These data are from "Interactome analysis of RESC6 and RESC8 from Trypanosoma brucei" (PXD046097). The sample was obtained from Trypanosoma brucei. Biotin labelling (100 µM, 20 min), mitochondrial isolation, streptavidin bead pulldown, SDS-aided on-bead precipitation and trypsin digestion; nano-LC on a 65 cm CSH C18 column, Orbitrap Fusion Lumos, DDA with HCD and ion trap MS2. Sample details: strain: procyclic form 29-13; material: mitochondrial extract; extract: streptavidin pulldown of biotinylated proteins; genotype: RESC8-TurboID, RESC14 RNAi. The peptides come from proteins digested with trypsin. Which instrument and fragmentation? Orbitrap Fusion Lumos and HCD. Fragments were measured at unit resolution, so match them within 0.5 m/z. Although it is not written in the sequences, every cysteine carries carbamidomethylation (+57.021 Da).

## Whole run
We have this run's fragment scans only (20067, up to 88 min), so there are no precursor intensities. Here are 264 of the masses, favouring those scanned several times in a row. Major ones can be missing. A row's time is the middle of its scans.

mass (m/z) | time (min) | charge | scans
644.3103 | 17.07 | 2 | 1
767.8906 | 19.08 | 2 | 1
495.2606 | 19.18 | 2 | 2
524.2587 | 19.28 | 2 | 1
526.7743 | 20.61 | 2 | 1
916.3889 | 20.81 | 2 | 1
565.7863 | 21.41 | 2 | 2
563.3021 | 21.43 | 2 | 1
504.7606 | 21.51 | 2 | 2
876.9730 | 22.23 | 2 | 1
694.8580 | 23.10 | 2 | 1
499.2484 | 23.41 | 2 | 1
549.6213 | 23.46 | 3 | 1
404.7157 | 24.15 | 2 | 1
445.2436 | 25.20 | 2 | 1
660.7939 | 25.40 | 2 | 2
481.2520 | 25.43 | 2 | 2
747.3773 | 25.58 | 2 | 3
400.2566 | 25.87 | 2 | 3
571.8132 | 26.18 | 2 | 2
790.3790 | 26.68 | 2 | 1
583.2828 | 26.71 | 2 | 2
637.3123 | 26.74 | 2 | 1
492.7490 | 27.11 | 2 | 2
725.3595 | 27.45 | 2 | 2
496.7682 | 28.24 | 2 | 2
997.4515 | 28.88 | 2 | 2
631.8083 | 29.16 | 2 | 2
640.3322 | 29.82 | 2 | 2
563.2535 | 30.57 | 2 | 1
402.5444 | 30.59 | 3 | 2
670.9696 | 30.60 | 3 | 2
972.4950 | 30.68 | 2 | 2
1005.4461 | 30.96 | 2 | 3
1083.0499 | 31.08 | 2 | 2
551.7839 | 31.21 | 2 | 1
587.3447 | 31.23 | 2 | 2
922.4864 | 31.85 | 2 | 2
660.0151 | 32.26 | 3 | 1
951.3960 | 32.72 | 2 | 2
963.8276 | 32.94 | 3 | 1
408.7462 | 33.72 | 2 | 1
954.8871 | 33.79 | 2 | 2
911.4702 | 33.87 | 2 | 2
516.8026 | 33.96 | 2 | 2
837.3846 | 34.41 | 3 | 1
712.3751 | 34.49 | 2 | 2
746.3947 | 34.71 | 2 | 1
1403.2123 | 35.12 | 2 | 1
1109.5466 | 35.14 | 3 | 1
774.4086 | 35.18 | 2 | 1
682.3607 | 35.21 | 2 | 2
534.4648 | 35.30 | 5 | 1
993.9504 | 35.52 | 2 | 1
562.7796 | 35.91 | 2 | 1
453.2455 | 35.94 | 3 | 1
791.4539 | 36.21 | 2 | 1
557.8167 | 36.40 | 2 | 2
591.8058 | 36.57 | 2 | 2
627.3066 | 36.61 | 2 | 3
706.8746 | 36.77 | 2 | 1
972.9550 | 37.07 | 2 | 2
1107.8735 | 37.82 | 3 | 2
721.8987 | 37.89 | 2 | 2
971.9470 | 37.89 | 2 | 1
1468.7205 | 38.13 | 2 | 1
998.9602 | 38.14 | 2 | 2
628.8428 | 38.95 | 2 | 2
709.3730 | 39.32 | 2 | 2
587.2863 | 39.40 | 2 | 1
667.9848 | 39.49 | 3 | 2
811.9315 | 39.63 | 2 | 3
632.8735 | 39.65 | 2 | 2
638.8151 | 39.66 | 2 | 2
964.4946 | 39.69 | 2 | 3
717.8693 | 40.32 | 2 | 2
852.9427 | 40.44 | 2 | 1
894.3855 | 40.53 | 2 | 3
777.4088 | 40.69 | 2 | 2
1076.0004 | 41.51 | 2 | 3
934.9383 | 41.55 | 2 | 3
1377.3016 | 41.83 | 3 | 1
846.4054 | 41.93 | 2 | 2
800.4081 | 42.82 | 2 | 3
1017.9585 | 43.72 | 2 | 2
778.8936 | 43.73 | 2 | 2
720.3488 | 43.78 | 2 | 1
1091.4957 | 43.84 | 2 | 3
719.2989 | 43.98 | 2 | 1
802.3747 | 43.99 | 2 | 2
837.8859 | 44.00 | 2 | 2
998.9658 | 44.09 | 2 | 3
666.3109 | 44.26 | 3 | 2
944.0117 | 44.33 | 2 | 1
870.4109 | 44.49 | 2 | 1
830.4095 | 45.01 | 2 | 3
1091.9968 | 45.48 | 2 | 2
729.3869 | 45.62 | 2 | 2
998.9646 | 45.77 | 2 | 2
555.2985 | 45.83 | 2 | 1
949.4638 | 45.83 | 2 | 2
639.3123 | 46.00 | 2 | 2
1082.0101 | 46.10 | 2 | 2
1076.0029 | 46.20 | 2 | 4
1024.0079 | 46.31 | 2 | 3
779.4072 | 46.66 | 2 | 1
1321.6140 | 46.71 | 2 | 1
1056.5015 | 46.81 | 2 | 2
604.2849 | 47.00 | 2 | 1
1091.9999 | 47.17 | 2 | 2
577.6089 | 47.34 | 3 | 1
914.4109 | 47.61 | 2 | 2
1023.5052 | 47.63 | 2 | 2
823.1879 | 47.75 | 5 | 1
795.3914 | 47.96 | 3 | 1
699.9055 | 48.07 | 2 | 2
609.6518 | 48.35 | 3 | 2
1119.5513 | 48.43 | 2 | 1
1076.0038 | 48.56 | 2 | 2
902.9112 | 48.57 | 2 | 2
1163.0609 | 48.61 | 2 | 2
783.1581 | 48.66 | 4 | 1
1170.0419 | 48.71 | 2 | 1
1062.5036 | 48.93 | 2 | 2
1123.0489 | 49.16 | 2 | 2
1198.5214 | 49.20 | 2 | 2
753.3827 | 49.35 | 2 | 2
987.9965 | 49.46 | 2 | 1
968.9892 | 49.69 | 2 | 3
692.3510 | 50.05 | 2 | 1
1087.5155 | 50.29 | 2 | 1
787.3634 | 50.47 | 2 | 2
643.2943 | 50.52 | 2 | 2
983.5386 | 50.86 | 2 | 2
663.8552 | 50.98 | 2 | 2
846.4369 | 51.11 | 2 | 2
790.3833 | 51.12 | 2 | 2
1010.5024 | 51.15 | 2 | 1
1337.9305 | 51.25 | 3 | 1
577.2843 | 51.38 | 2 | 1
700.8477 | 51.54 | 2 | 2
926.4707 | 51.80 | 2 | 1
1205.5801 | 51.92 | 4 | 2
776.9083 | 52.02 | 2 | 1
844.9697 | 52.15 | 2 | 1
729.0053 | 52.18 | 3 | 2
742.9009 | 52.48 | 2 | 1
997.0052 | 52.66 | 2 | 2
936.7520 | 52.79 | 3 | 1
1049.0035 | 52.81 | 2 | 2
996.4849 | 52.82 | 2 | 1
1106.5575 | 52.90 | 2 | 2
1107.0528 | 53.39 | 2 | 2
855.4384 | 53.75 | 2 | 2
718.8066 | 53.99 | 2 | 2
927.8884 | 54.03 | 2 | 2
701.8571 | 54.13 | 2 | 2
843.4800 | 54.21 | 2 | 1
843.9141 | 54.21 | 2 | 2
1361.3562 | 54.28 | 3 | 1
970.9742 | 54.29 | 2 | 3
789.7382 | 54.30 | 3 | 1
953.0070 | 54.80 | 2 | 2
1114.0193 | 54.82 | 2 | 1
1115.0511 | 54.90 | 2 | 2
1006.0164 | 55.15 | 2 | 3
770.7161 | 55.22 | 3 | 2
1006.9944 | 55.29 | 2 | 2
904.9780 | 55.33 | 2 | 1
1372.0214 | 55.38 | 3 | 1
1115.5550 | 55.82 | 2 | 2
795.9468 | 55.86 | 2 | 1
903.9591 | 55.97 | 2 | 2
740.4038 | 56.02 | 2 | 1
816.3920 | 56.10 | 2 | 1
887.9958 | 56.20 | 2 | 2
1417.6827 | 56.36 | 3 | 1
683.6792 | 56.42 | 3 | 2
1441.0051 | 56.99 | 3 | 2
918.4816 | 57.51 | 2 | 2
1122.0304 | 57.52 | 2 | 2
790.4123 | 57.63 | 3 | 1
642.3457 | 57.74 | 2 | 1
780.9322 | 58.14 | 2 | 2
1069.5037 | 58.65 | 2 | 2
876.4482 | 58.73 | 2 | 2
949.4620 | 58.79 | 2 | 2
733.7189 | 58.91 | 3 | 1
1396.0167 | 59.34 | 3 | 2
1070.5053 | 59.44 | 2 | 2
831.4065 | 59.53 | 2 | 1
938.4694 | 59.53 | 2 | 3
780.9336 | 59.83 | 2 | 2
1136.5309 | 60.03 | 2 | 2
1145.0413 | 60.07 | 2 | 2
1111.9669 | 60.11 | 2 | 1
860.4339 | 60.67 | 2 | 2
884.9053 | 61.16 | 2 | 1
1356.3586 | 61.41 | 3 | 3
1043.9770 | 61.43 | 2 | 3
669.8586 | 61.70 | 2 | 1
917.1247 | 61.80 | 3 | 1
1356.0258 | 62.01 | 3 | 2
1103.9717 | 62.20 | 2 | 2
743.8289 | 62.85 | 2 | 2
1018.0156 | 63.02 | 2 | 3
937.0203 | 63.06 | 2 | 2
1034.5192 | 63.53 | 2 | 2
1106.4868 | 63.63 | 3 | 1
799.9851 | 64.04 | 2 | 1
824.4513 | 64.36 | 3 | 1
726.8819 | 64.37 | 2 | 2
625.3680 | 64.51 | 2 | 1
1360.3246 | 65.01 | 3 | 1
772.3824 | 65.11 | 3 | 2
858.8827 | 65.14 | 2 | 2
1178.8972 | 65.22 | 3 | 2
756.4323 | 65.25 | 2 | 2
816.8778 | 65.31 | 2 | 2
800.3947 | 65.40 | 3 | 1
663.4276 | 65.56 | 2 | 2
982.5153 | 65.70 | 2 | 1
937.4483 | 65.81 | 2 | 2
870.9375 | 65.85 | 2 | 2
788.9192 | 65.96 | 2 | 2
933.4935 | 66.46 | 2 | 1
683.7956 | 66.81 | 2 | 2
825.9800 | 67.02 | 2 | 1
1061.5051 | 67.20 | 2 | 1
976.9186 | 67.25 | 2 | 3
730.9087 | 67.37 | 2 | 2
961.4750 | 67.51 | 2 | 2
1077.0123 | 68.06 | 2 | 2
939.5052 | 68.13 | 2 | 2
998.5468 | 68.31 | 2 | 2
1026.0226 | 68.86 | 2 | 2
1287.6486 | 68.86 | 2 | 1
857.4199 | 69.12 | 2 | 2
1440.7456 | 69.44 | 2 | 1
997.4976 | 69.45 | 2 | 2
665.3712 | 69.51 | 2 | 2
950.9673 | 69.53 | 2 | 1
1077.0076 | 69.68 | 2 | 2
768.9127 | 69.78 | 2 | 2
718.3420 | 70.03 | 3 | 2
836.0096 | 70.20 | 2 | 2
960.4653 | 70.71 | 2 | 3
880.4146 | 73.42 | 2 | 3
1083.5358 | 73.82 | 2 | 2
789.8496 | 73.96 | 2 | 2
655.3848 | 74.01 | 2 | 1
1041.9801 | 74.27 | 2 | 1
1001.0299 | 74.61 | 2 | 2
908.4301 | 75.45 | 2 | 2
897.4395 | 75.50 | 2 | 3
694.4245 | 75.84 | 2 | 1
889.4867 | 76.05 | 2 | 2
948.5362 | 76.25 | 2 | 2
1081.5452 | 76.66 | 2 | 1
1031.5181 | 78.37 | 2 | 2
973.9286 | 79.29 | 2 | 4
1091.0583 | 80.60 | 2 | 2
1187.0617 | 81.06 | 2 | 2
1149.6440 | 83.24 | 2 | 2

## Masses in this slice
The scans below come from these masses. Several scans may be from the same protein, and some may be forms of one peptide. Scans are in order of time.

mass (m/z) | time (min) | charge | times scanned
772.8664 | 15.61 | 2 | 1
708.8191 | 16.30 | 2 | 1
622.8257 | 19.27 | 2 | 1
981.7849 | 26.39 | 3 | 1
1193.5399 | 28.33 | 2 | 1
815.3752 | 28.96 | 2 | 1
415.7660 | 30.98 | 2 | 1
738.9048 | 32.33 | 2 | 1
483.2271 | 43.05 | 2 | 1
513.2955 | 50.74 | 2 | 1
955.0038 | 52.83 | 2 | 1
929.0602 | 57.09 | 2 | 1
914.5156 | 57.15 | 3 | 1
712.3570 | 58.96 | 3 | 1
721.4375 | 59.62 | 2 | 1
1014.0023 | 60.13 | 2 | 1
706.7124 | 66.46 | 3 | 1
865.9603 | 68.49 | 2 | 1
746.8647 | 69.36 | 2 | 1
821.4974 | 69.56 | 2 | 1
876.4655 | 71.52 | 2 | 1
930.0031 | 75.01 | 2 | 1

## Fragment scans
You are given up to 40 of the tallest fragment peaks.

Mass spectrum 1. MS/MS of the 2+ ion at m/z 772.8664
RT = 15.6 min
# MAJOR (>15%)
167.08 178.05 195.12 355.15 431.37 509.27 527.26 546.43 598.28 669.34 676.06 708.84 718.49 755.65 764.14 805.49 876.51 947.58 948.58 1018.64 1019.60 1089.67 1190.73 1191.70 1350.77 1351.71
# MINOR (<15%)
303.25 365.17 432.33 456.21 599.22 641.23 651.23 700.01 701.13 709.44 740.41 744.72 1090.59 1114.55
Peptide matches: {"GHCTAAAASGDDKRK": "firm"}
Source protein: Gim5B protein (Tb09.211.2740, Q38DN0)
Peak identities: 303.25 -> y2 +RK, 431.37 -> y3 +K, 546.43 -> y4 +D, 718.49 -> y6 +GD, 805.49 -> y7 +S, 876.51 -> y8 +A, 947.58 -> y9 +A, 1018.64 -> y10 +A, 1089.67 -> y11 +A, 1190.73 -> y12 +T, 1350.77 -> y13 +C, 676.06 -> y13^2+, 744.72 -> y14^2+ +H, 195.12 -> b2 +GH, 355.15 -> b3 +C, 456.21 -> b4 +T, 527.26 -> b5 +A, 598.28 -> b6 +A, 669.34 -> b7 +A, 740.41 -> b8 +A, 1114.55 -> b12, 700.01 -> b14^2+ +KR, 509.27 -> b5-H2O, 167.08 -> a2, 764.14 -> parent-H2O^2+, 432.33 -> y3 M+1, 599.22 -> b6 M+1, 948.58 -> y9 M+1, 1019.60 -> y10 M+1, 1090.59 -> y11 M+1, 1191.70 -> y12 M+1, 1351.71 -> y13 M+1

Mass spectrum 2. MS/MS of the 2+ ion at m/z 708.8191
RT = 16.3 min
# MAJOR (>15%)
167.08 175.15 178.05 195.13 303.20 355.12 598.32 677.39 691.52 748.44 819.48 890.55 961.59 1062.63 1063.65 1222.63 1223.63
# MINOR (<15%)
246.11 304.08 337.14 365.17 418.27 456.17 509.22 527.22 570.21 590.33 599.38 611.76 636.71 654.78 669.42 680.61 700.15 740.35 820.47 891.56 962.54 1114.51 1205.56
Against scan 1, this peptide measures about 128.09 Da lighter. Shared peaks include that scan's b2, b3, b4, b5, b6, b7, b8 and b12. Moved by the same mass: that scan's y2 to 175.15 (y1 here), y3 to 303.20 (y2 here), y4 to 418.27 (y3 here), y6 to 590.33 (y5 here), y7 to 677.39 (y6 here).
Peptide matches: {"GHCTAAAASGDDKR": "firm"}
Source protein: Gim5B protein (Tb09.211.2740, Q38DN0)
Peak identities: 175.15 -> y1 +R, 303.20 -> y2 +K, 418.27 -> y3 +D, 590.33 -> y5 +GD, 677.39 -> y6 +S, 748.44 -> y7 +A, 819.48 -> y8 +A, 890.55 -> y9 +A, 961.59 -> y10 +A, 1062.63 -> y11 +T, 1222.63 -> y12 +C, 611.76 -> y12^2+, 680.61 -> y13^2+ +H, 195.13 -> b2 +GH, 355.12 -> b3 +C, 456.17 -> b4 +T, 527.22 -> b5 +A, 598.32 -> b6 +A, 669.42 -> b7 +A, 740.35 -> b8 +A, 1114.51 -> b12, 1205.56 -> y12-NH3, 337.14 -> b3-H2O, 509.22 -> b5-H2O, 167.08 -> a2, 570.21 -> a6, 700.15 -> parent-H2O^2+, 599.38 -> b6 M+1, 820.47 -> y8 M+1, 891.56 -> y9 M+1, 962.54 -> y10 M+1, 1063.65 -> y11 M+1, 1223.63 -> y12 M+1

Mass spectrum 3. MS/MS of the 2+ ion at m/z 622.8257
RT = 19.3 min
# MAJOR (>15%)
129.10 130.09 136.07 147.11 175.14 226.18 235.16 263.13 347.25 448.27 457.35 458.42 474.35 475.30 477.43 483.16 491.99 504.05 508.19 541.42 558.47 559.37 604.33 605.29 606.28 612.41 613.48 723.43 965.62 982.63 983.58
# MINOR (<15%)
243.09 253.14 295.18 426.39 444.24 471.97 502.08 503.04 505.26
Peptide matches: {"YVNQQHQSIK": "firm"}
Source protein: Centrosomal protein POC5 (Tb10.6k15.3050, Q38AK4)
Peak identities: 147.11 -> y1 +K, 347.25 -> y3 +SI, 475.30 -> y4 +Q, 612.41 -> y5 +H, 982.63 -> y8 +NQQ, 491.99 -> y8^2+, 541.42 -> y9^2+ +V, 263.13 -> b2 +YV, 505.26 -> b4 +NQ, 129.10 -> y1-H2O, 243.09 -> y2-NH3, 457.35 -> y4-H2O, 723.43 -> y6-NH3, 235.16 -> a2, 983.58 -> y8 M+1

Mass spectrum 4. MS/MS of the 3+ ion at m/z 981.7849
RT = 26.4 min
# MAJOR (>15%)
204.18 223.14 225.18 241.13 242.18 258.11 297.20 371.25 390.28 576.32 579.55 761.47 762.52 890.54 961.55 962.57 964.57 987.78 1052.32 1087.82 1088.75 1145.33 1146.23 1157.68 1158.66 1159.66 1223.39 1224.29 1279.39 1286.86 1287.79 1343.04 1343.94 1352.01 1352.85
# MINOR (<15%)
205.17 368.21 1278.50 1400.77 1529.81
Peptide matches: {"LQEQGVDAESQNDENEPVAEGKGEGEGK": "firm"}
Source protein: a variant or close relative of Nucleobase/nucleoside transporter 8.1 (Tb11.02.1105, Q386F0)
Peak identities: 204.18 -> y2 +GK, 390.28 -> y4 +GE, 576.32 -> y6 +GE, 761.47 -> y8 +GK, 890.54 -> y9 +E, 961.55 -> y10 +A, 1157.68 -> y12 +PV, 579.55 -> y12^2+, 1400.77 -> y14 +NE, 1529.81 -> y15 +E, 987.78 -> y19^2+, 1052.32 -> y20^2+ +E, 1087.82 -> y21^2+ +A, 1145.33 -> y22^2+ +D, 1223.39 -> y24^2+ +GV, 1352.01 -> y26^2+ +EQ, 242.18 -> b2 +LQ, 371.25 -> b3 +E, 225.18 -> b2-NH3, 1286.86 -> y13 or y25^2+, 762.52 -> y8 M+1, 962.57 -> y10 M+1, 1158.66 -> y12 M+1

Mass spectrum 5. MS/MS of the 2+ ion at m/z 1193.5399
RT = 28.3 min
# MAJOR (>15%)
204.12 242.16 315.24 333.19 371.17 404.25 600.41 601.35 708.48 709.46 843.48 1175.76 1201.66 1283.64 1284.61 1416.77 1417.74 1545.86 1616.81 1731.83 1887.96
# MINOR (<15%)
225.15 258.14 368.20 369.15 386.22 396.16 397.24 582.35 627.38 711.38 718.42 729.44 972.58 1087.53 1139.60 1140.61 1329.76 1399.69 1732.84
Against scan 4, this peptide measures about 557.27 Da lighter. Recurring here: that scan's b2, b3 and y2. Moved by the same mass: scan 4's y9 to 333.19 (y3 here), y10 to 404.25 (y4 here), y12 to 600.41 (y6 here), y14 to 843.48 (y8 here), y15 to 972.58 (y9 here).
Peptide matches: {"LQEQGVDAESQNDENEPVAEGK": "firm"}
Source protein: a variant or close relative of Nucleobase/nucleoside transporter 8.1 (Tb11.02.1105, Q386F0)
Peak identities: 204.12 -> y2 +GK, 333.19 -> y3 +E, 404.25 -> y4 +A, 600.41 -> y6 +PV, 729.44 -> y7 +E, 843.48 -> y8 +N, 972.58 -> y9 +E, 1087.53 -> y10 +D, 1201.66 -> y11 +N, 1329.76 -> y12 +Q, 1416.77 -> y13 +S, 1545.86 -> y14 +E, 1616.81 -> y15 +A, 1731.83 -> y16 +D, 1887.96 -> y18 +GV, 242.16 -> b2 +LQ, 371.17 -> b3 +E, 315.24 -> y3-H2O, 386.22 -> y4-H2O, 582.35 -> y6-H2O, 711.38 -> y7-H2O, 1399.69 -> y13-NH3, 225.15 -> b2-NH3, 627.38 -> a6, 601.35 -> y6 M+1, 1417.74 -> y13 M+1, 1732.84 -> y16 M+1

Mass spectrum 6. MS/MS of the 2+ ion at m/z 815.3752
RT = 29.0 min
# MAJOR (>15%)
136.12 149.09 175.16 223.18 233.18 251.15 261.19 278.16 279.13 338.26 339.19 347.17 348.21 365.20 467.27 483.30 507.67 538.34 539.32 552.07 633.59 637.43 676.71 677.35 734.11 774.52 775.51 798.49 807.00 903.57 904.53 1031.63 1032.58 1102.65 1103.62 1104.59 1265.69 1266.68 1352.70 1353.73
Peptide matches: {"YNSYAQEHVAEYR": "firm"}
Source protein: Nucleobase/nucleoside transporter 8.1 (Tb11.02.1105, Q386F0)
Peak identities: 175.16 -> y1 +R, 338.26 -> y2 +Y, 467.27 -> y3 +E, 538.34 -> y4 +A, 637.43 -> y5 +V, 774.52 -> y6 +H, 903.57 -> y7 +E, 1031.63 -> y8 +Q, 1102.65 -> y9 +A, 552.07 -> y9^2+, 1265.69 -> y10 +Y, 633.59 -> y10^2+, 1352.70 -> y11 +S, 734.11 -> y12^2+ +N, 278.16 -> b2 +YN, 365.20 -> b3 +S, 261.19 -> b2-NH3, 347.17 -> b3-H2O, 539.32 -> y4 M+1, 775.51 -> y6 M+1, 904.53 -> y7 M+1, 1032.58 -> y8 M+1, 1103.62 -> y9 M+1, 1266.68 -> y10 M+1, 1353.73 -> y11 M+1

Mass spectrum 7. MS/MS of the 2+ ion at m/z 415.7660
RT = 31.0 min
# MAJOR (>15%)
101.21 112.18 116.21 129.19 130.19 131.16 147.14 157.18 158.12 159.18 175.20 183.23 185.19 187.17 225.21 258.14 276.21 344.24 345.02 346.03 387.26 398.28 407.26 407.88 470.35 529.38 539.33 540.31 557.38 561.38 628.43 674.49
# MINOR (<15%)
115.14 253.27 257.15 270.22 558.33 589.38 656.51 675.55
Peptide matches: {"RLSLSVR": "firm"}
Source protein: Nucleobase/nucleoside transporter 8.1 (Tb11.02.1105, Q386F0)
Peak identities: 175.20 -> y1 +R, 561.38 -> y5, 674.49 -> y6 +L, 270.22 -> b2 +RL, 470.35 -> b4 +SL, 557.38 -> b5 +S, 656.51 -> b6 +V, 157.18 -> y1-H2O, 257.15 -> y2-NH3, 344.24 -> y3-NH3, 253.27 -> b2-NH3, 539.33 -> b5-H2O, 540.31 -> b5-NH3, 129.19 -> a1, 558.33 -> b5 M+1, 675.55 -> y6 M+1

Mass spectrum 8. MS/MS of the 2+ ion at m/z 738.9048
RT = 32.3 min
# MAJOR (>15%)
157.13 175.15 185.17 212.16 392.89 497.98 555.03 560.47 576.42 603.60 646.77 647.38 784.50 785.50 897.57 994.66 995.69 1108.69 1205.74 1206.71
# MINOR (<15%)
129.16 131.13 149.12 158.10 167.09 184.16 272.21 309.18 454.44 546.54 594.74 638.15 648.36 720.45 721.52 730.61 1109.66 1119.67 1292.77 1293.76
Peptide matches: {"ALSPNPLHASNTVR": "firm"}
Source protein: Gim5B protein (Tb09.211.2740, Q38DN0)
Peak identities: 175.15 -> y1 +R, 576.42 -> y5, 647.38 -> y6 +A, 784.50 -> y7 +H, 392.89 -> y7^2+, 897.57 -> y8 +L, 994.66 -> y9 +P, 497.98 -> y9^2+, 1108.69 -> y10 +N, 555.03 -> y10^2+, 1205.74 -> y11 +P, 603.60 -> y11^2+, 1292.77 -> y12 +S, 185.17 -> b2 +AL, 272.21 -> b3 +S, 638.15 -> y12-H2O^2+, 167.09 -> b2-H2O, 157.13 -> a2 or y1-H2O, 648.36 -> y6 M+1, 785.50 -> y7 M+1, 995.69 -> y9 M+1, 1109.66 -> y10 M+1, 1206.71 -> y11 M+1, 1293.76 -> y12 M+1

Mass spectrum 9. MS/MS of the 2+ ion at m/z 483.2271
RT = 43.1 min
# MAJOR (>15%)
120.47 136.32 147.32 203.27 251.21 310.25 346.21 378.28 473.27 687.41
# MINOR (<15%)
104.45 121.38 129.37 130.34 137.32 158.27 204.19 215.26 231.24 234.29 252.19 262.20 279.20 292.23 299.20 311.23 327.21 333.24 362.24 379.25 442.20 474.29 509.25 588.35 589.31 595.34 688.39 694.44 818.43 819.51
Peptide matches: {"FMVDYYK": "firm"}
Source protein: Nucleobase/nucleoside transporter 8.1 (Tb11.02.1105, Q386F0)
Peak identities: 147.32 -> y1 +K, 310.25 -> y2 +Y, 473.27 -> y3 +Y, 588.35 -> y4 +D, 687.41 -> y5 +V, 818.43 -> y6 +M, 279.20 -> b2 +FM, 378.28 -> b3 +V, 292.23 -> y2-H2O, 262.20 -> b2-NH3, 251.21 -> a2, 136.32 -> immonium Y, 379.25 -> b3 M+1, 589.31 -> y4 M+1, 688.39 -> y5 M+1

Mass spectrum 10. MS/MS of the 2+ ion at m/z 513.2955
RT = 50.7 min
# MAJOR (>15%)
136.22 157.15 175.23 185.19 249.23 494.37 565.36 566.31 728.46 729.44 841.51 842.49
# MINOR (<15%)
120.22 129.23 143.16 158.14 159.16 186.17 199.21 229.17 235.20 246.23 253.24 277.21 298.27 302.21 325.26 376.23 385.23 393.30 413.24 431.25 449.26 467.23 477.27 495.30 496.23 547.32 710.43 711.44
Peptide matches: {"ALLYATFAR": "firm"}
Source protein: Nucleobase/nucleoside transporter 8.1 (Tb11.02.1105, Q386F0)
Peak identities: 175.23 -> y1 +R, 246.23 -> y2 +A, 393.30 -> y3 +F, 494.37 -> y4 +T, 565.36 -> y5 +A, 728.46 -> y6 +Y, 841.51 -> y7 +L, 185.19 -> b2 +AL, 298.27 -> b3 +L, 229.17 -> y2-NH3, 376.23 -> y3-NH3, 477.27 -> y4-NH3, 547.32 -> y5-H2O, 710.43 -> y6-H2O, 711.44 -> y6-NH3, 157.15 -> a2, 120.22 -> immonium F, 136.22 -> immonium Y, 566.31 -> y5 M+1, 729.44 -> y6 M+1, 842.49 -> y7 M+1

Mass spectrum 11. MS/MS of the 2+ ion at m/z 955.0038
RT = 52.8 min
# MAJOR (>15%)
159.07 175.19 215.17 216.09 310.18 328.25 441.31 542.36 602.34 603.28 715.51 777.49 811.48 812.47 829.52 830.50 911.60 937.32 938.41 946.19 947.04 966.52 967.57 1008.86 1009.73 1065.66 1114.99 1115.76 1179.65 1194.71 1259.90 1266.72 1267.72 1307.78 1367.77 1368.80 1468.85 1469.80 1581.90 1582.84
Peptide matches: {"(+42.01)-ATILTTSNVHNIPAVCR": "firm"}
Source protein: LRRK2 ARM repeat domain-containing protein (Tb10.70.1150, Q38B25)
Peak identities: 175.19 -> y1 +R, 602.34 -> y5, 715.51 -> y6 +I, 829.52 -> y7 +N, 966.52 -> y8 +H, 1065.66 -> y9 +V, 1179.65 -> y10 +N, 1266.72 -> y11 +S, 1367.77 -> y12 +T, 1468.85 -> y13 +T, 1581.90 -> y14 +L, 215.17 -> b2 +(+42.01)-AT, 328.25 -> b3 +I, 441.31 -> b4 +L, 542.36 -> b5 +T, 1194.71 -> b11, 1307.78 -> b12 +I, 811.48 -> y7-H2O, 310.18 -> b3-H2O, 946.19 -> parent-H2O^2+, 603.28 -> y5 M+1, 830.50 -> y7 M+1, 967.57 -> y8 M+1, 1267.72 -> y11 M+1, 1368.80 -> y12 M+1, 1469.80 -> y13 M+1

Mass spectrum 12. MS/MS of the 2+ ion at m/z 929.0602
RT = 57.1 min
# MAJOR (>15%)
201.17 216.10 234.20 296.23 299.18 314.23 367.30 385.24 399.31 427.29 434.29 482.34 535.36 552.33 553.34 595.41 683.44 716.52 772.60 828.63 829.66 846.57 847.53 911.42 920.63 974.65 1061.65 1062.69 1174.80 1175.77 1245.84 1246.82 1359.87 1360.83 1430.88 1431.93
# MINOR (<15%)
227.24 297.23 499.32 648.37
Peptide matches: {"LSLLANALSKPTLTSLSK": "firm"}
Source protein: Gim5B protein (Tb09.211.2740, Q38DN0)
Peak identities: 234.20 -> y2 +SK, 434.29 -> y4 +SL, 535.36 -> y5 +T, 648.37 -> y6 +L, 846.57 -> y8 +PT, 974.65 -> y9 +K, 1061.65 -> y10 +S, 1174.80 -> y11 +L, 1245.84 -> y12 +A, 1359.87 -> y13 +N, 1430.88 -> y14 +A, 772.60 -> y15^2+ +L, 201.17 -> b2 +LS, 314.23 -> b3 +L, 427.29 -> b4 +L, 683.44 -> b7 +ANA, 216.10 -> y2-H2O, 828.63 -> y8-H2O, 296.23 -> b3-H2O, 595.41 -> b6-NH3, 399.31 -> a4, 847.53 -> y8 M+1, 1062.69 -> y10 M+1, 1175.77 -> y11 M+1, 1246.82 -> y12 M+1, 1360.83 -> y13 M+1, 1431.93 -> y14 M+1

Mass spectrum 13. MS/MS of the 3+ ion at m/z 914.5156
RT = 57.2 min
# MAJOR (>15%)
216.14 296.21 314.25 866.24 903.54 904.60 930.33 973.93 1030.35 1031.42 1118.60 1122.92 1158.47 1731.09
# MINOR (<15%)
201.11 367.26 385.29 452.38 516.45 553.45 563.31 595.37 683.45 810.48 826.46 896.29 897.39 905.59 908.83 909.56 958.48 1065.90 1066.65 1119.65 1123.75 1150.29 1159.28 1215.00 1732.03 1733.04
Relative to scan 12, the neutral mass is about 884.42 Da heavier. Recurring here: scan 12's b2, b3 and b7. Moved by the same mass, divided by the ion's charge: scan 12's y2 to 1118.60 (y11 here), y8 to 1731.09 (y17 here), y15^2+ to 1215.00 (y24^2+ here).
Peptide matches: {"LSLLANALSKPTLTSLSKPAGDMVASR": "firm"}
Source protein: a variant or close relative of Gim5B protein (Tb09.211.2740, Q38DN0)
Peak identities: 563.31 -> y5, 903.54 -> y9, 452.38 -> y9^2+, 1031.42 -> y10 +K, 516.45 -> y10^2+, 1118.60 -> y11 +S, 1731.09 -> y17, 866.24 -> y17^2+, 930.33 -> y18^2+ +K, 973.93 -> y19^2+ +S, 1030.35 -> y20^2+ +L, 1065.90 -> y21^2+ +A, 1122.92 -> y22^2+ +N, 1158.47 -> y23^2+ +A, 1215.00 -> y24^2+ +L, 810.48 -> y24^3+, 201.11 -> b2 +LS, 314.25 -> b3 +L, 683.45 -> b7, 296.21 -> b3-H2O, 595.37 -> b6-NH3, 908.83 -> parent-H2O^3+, 904.60 -> y9 M+1, 1119.65 -> y11 M+1, 1732.03 -> y17 M+1

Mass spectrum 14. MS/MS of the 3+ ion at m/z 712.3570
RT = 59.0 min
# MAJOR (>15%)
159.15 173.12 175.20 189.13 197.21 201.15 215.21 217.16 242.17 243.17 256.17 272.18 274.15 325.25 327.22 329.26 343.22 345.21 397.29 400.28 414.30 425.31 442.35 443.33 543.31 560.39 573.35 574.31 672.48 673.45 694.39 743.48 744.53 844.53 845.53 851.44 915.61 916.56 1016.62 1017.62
Peptide matches: {"SEGAMTTAEQLTATAVMPVAR": "firm"}
Source protein: Nucleobase/nucleoside transporter 8.1 (Tb11.02.1105, Q386F0)
Peak identities: 175.20 -> y1 +R, 442.35 -> y4 +PVA, 573.35 -> y5 +M, 672.48 -> y6 +V, 743.48 -> y7 +A, 844.53 -> y8 +T, 915.61 -> y9 +A, 1016.62 -> y10 +T, 217.16 -> b2 +SE, 274.15 -> b3 +G, 560.39 -> b11^2+, 425.31 -> y4-NH3, 256.17 -> b3-H2O, 189.13 -> a2, 173.12 -> y3^2+ or b4^2+, 327.22 -> b4-H2O or y3-H2O, 345.21 -> b4 or y3, 443.33 -> y4 M+1, 574.31 -> y5 M+1, 673.45 -> y6 M+1, 744.53 -> y7 M+1, 845.53 -> y8 M+1, 916.56 -> y9 M+1, 1017.62 -> y10 M+1

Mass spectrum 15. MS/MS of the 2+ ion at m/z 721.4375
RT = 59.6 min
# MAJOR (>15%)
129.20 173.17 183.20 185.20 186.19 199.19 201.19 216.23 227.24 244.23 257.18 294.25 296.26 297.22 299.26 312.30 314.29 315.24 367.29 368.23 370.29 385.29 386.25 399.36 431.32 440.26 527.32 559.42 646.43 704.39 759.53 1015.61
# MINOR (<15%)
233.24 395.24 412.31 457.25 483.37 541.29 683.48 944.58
Relative to scan 12, the neutral mass is about 415.25 Da lighter. The peaks in common include that scan's b2, b3 and b7. Moved by the same mass: that scan's y6 to 233.24 (y2 here), y8 to 431.32 (y4 here), y9 to 559.42 (y5 here), y10 to 646.43 (y6 here), y11 to 759.53 (y7 here).
Peptide matches: {"LSLLANALSKPTLT": "firm"}
Source protein: Gim5B protein (Tb09.211.2740, Q38DN0)
Peak identities: 233.24 -> y2 +LT, 431.32 -> y4 +PT, 559.42 -> y5 +K, 646.43 -> y6 +S, 759.53 -> y7 +L, 944.58 -> y9 +NA, 1015.61 -> y10 +A, 201.19 -> b2 +LS, 314.29 -> b3 +L, 683.48 -> b7, 216.23 -> y2-NH3, 183.20 -> b2-H2O, 296.26 -> b3-H2O, 173.17 -> a2, 399.36 -> a4

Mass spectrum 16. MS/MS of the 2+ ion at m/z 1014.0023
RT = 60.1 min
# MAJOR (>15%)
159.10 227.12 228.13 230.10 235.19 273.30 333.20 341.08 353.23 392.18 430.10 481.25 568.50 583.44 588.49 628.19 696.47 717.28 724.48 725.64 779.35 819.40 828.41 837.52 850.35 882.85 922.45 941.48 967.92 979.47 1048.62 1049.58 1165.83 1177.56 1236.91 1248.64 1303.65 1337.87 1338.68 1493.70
Peptide matches: {"YVSGKEDAEPNLPFFWK": "good"}
Source protein: Nucleobase/nucleoside transporter 8.1 (Tb11.02.1105, Q386F0)
Peak identities: 333.20 -> y2 +WK, 724.48 -> y5 +PFF, 837.52 -> y6 +L, 1048.62 -> y8 +PN, 1177.56 -> y9 +E, 1248.64 -> y10 +A, 882.85 -> y15^2+, 779.35 -> b7, 850.35 -> b8 +A, 979.47 -> b9 +E, 1303.65 -> b12 +PNL, 819.40 -> y6-H2O, 235.19 -> a2, 159.10 -> immonium W, 725.64 -> y5 M+1

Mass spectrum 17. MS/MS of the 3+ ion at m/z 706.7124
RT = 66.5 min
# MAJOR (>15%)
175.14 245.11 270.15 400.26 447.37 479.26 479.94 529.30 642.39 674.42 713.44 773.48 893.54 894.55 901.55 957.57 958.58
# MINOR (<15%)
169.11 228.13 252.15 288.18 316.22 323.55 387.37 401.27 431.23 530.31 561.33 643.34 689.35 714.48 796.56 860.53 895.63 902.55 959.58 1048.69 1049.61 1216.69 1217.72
Peptide matches: {"DKVM(+15.99)AIVQFLPM(+15.99)ALEGPAR": "firm"}
Source protein: Gim5B protein (Tb09.211.2740, Q38DN0)
Peak identities: 175.14 -> y1 +R, 400.26 -> y4 +GPA, 529.30 -> y5 +E, 642.39 -> y6 +L, 713.44 -> y7 +A, 860.53 -> y8 +M(+15.99), 957.57 -> y9 +P, 479.26 -> y9^2+, 561.33 -> b5, 674.42 -> b6 +I, 773.48 -> b7 +V, 387.37 -> b7^2+, 901.55 -> b8 +Q, 1048.69 -> b9 +F, 228.13 -> y2-H2O, 401.27 -> y4 M+1, 714.48 -> y7 M+1, 902.55 -> b8 M+1, 958.58 -> y9 M+1, 1049.61 -> b9 M+1

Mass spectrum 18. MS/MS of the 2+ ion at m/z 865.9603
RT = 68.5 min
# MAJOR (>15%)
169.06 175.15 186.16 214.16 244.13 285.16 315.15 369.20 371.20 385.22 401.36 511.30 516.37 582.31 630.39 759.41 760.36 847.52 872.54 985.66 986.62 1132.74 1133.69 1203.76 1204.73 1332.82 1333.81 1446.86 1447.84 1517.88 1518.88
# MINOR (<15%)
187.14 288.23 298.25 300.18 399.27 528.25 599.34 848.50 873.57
Peptide matches: {"NVANEAFLLENDLIR": "firm"}
Source protein: Coiled-coil domain-containing protein 40 (Tb10.26.0760, Q389L4)
Peak identities: 175.15 -> y1 +R, 288.23 -> y2 +I, 401.36 -> y3 +L, 516.37 -> y4 +D, 630.39 -> y5 +N, 759.41 -> y6 +E, 872.54 -> y7 +L, 985.66 -> y8 +L, 1132.74 -> y9 +F, 1203.76 -> y10 +A, 1332.82 -> y11 +E, 1446.86 -> y12 +N, 1517.88 -> y13 +A, 214.16 -> b2 +NV, 285.16 -> b3 +A, 399.27 -> b4 +N, 528.25 -> b5 +E, 599.34 -> b6 +A, 511.30 -> b5-NH3, 582.31 -> b6-NH3, 186.16 -> a2, 371.20 -> a4, 760.36 -> y6 M+1, 873.57 -> y7 M+1, 986.62 -> y8 M+1, 1133.69 -> y9 M+1, 1204.73 -> y10 M+1, 1333.81 -> y11 M+1, 1447.84 -> y12 M+1, 1518.88 -> y13 M+1

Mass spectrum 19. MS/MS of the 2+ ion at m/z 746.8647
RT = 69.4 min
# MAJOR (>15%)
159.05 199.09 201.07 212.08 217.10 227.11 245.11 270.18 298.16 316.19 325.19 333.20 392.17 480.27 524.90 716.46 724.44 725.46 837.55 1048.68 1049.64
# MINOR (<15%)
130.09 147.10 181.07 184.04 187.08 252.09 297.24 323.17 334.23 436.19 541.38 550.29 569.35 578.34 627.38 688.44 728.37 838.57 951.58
Compared with scan 16, this peptide measures about 534.28 Da lighter. Shared peaks include scan 16's y2, y5, y6 and y8. Moved by the same mass: scan 16's b7 to 245.11 (b2 here), b8 to 316.19 (b3 here).
Peptide matches: {"EDAEPNLPFFWK": "firm"}
Source protein: Nucleobase/nucleoside transporter 8.1 (Tb11.02.1105, Q386F0)
Peak identities: 147.10 -> y1 +K, 333.20 -> y2 +W, 480.27 -> y3 +F, 627.38 -> y4 +F, 724.44 -> y5 +P, 837.55 -> y6 +L, 951.58 -> y7 +N, 1048.68 -> y8 +P, 524.90 -> y8^2+, 245.11 -> b2 +ED, 316.19 -> b3 +A, 130.09 -> y1-NH3, 227.11 -> b2-H2O, 298.16 -> b3-H2O, 217.10 -> a2, 159.05 -> immonium W, 725.46 -> y5 M+1, 838.57 -> y6 M+1, 1049.64 -> y8 M+1

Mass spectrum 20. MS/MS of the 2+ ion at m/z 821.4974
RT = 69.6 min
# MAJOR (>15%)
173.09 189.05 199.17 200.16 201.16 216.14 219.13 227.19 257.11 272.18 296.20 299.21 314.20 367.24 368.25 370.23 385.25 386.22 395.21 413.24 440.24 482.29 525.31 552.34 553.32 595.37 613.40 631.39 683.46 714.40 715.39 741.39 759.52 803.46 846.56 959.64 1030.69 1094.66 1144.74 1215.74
Against scan 15, this peptide measures about 200.12 Da heavier. Recurring here: that scan's b2, b3 and b7. Shifted by that mass: scan 15's y4 to 631.39 (y6 here), y5 to 759.52 (y7 here), y6 to 846.56 (y8 here), y7 to 959.64 (y9 here), y9 to 1144.74 (y11 here).
Peptide matches: {"LSLLANALSKPTLTSL": "firm"}
Source protein: Gim5B protein (Tb09.211.2740, Q38DN0)
Peak identities: 219.13 -> y2 +SL, 631.39 -> y6, 759.52 -> y7 +K, 846.56 -> y8 +S, 959.64 -> y9 +L, 1030.69 -> y10 +A, 1144.74 -> y11 +N, 1215.74 -> y12 +A, 201.16 -> b2 +LS, 314.20 -> b3 +L, 683.46 -> b7, 613.40 -> y6-H2O, 296.20 -> b3-H2O, 595.37 -> b6-NH3, 173.09 -> a2

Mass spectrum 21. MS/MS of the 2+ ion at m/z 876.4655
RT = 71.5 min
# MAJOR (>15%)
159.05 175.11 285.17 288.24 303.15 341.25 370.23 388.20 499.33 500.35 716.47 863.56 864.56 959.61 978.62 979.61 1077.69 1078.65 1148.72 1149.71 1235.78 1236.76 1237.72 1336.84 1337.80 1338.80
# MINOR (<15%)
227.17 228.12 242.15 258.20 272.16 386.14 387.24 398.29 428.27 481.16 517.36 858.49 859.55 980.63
Peptide matches: {"ASSGLTSAVDFSELVLR": "firm"}
Source protein: Uncharacterized protein (Tb11.52.0002, Q382P8)
Peak identities: 175.11 -> y1 +R, 288.24 -> y2 +L, 387.24 -> y3 +V, 716.47 -> y6 +SEL, 863.56 -> y7 +F, 978.62 -> y8 +D, 1077.69 -> y9 +V, 1148.72 -> y10 +A, 1235.78 -> y11 +S, 1336.84 -> y12 +T, 159.05 -> b2 +AS, 303.15 -> b4 +SG, 517.36 -> b6 +LT, 370.23 -> y3-NH3, 285.17 -> b4-H2O, 398.29 -> b5-H2O, 499.33 -> b6-H2O, 388.20 -> a5, 864.56 -> y7 M+1, 979.61 -> y8 M+1, 1078.65 -> y9 M+1, 1149.71 -> y10 M+1, 1236.76 -> y11 M+1, 1337.80 -> y12 M+1

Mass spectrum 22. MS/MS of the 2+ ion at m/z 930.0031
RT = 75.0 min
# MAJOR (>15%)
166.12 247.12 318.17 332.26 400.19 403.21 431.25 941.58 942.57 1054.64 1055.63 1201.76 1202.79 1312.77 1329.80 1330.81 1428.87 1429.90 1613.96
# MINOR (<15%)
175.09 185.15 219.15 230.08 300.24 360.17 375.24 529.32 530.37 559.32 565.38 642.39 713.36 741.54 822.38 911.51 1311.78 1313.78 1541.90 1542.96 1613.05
Relative to scan 17, this peptide measures about 259.12 Da lighter. Shared peaks include that scan's y1, y4, y5, y6 and y7.
Peptide matches: {"VM(+15.99)AIVQFLPMALEGPAR": "firm"}
Source protein: Gim5B protein (Tb09.211.2740, Q38DN0)
Peak identities: 175.09 -> y1 +R, 400.19 -> y4 +GPA, 529.32 -> y5 +E, 642.39 -> y6 +L, 713.36 -> y7 +A, 941.58 -> y9 +PM, 1054.64 -> y10 +L, 1201.76 -> y11 +F, 1329.80 -> y12 +Q, 1428.87 -> y13 +V, 1541.90 -> y14 +I, 1613.05 -> y15 +A, 247.12 -> b2 +VM(+15.99), 318.17 -> b3 +A, 431.25 -> b4 +I, 530.37 -> b5 +V, 1613.96 -> b15, 1311.78 -> y12-H2O, 230.08 -> b2-NH3, 300.24 -> b3-H2O, 219.15 -> a2, 403.21 -> a4, 1312.77 -> b12-H2O or y12-NH3, 942.57 -> y9 M+1, 1055.63 -> y10 M+1, 1202.79 -> y11 M+1, 1429.90 -> y13 M+1, 1542.96 -> y14 M+1

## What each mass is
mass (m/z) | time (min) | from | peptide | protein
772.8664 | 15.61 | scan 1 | GHCTAAAASGDDKRK | Gim5B protein (Q38DN0)
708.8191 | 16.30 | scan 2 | GHCTAAAASGDDKR | Gim5B protein (Q38DN0)
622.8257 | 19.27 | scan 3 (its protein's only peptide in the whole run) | YVNQQHQSIK | Centrosomal protein POC5 (Q38AK4) (rests on one peptide)
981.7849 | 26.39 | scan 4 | LQEQGVDAESQNDENEPVAEGKGEGEGK | a variant or close relative of Nucleobase/nucleoside transporter 8.1 (Q386F0)
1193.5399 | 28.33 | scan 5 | LQEQGVDAESQNDENEPVAEGK | a variant or close relative of Nucleobase/nucleoside transporter 8.1 (Q386F0)
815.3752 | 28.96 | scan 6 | YNSYAQEHVAEYR | Nucleobase/nucleoside transporter 8.1 (Q386F0)
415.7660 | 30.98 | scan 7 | RLSLSVR | Nucleobase/nucleoside transporter 8.1 (Q386F0)
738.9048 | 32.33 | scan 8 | ALSPNPLHASNTVR | Gim5B protein (Q38DN0)
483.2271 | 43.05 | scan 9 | FMVDYYK | Nucleobase/nucleoside transporter 8.1 (Q386F0)
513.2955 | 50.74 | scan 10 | ALLYATFAR | Nucleobase/nucleoside transporter 8.1 (Q386F0)
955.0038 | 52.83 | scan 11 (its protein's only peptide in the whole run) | (+42.01)-ATILTTSNVHNIPAVCR | LRRK2 ARM repeat domain-containing protein (Q38B25) (rests on one peptide)
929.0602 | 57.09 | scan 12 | LSLLANALSKPTLTSLSK | Gim5B protein (Q38DN0)
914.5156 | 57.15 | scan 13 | LSLLANALSKPTLTSLSKPAGDMVASR | a variant or close relative of Gim5B protein (Q38DN0)
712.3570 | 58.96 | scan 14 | SEGAMTTAEQLTATAVMPVAR | Nucleobase/nucleoside transporter 8.1 (Q386F0)
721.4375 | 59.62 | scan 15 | LSLLANALSKPTLT | Gim5B protein (Q38DN0)
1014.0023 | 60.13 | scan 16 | YVSGKEDAEPNLPFFWK | Nucleobase/nucleoside transporter 8.1 (Q386F0)
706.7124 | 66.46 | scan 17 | DKVM(+15.99)AIVQFLPM(+15.99)ALEGPAR | Gim5B protein (Q38DN0)
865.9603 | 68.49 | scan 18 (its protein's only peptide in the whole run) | NVANEAFLLENDLIR | Coiled-coil domain-containing protein 40 (Q389L4) (rests on one peptide)
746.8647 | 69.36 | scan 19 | EDAEPNLPFFWK | Nucleobase/nucleoside transporter 8.1 (Q386F0)
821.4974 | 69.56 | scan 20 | LSLLANALSKPTLTSL | Gim5B protein (Q38DN0)
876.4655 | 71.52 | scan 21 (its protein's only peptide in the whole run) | ASSGLTSAVDFSELVLR | Uncharacterized protein (Q382P8) (rests on one peptide)
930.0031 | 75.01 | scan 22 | VM(+15.99)AIVQFLPMALEGPAR | Gim5B protein (Q38DN0)

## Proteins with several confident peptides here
- Scans 1, 2, 8, 12, 13, 15, 17, 20 and 22: 9 peptides of Gim5B protein (Tb09.211.2740, Q38DN0) or of its close relatives.
- Scans 4, 5, 6, 7, 9, 10, 14, 16 and 19: 9 peptides of Nucleobase/nucleoside transporter 8.1 (Tb11.02.1105, Q386F0) or of its close relatives.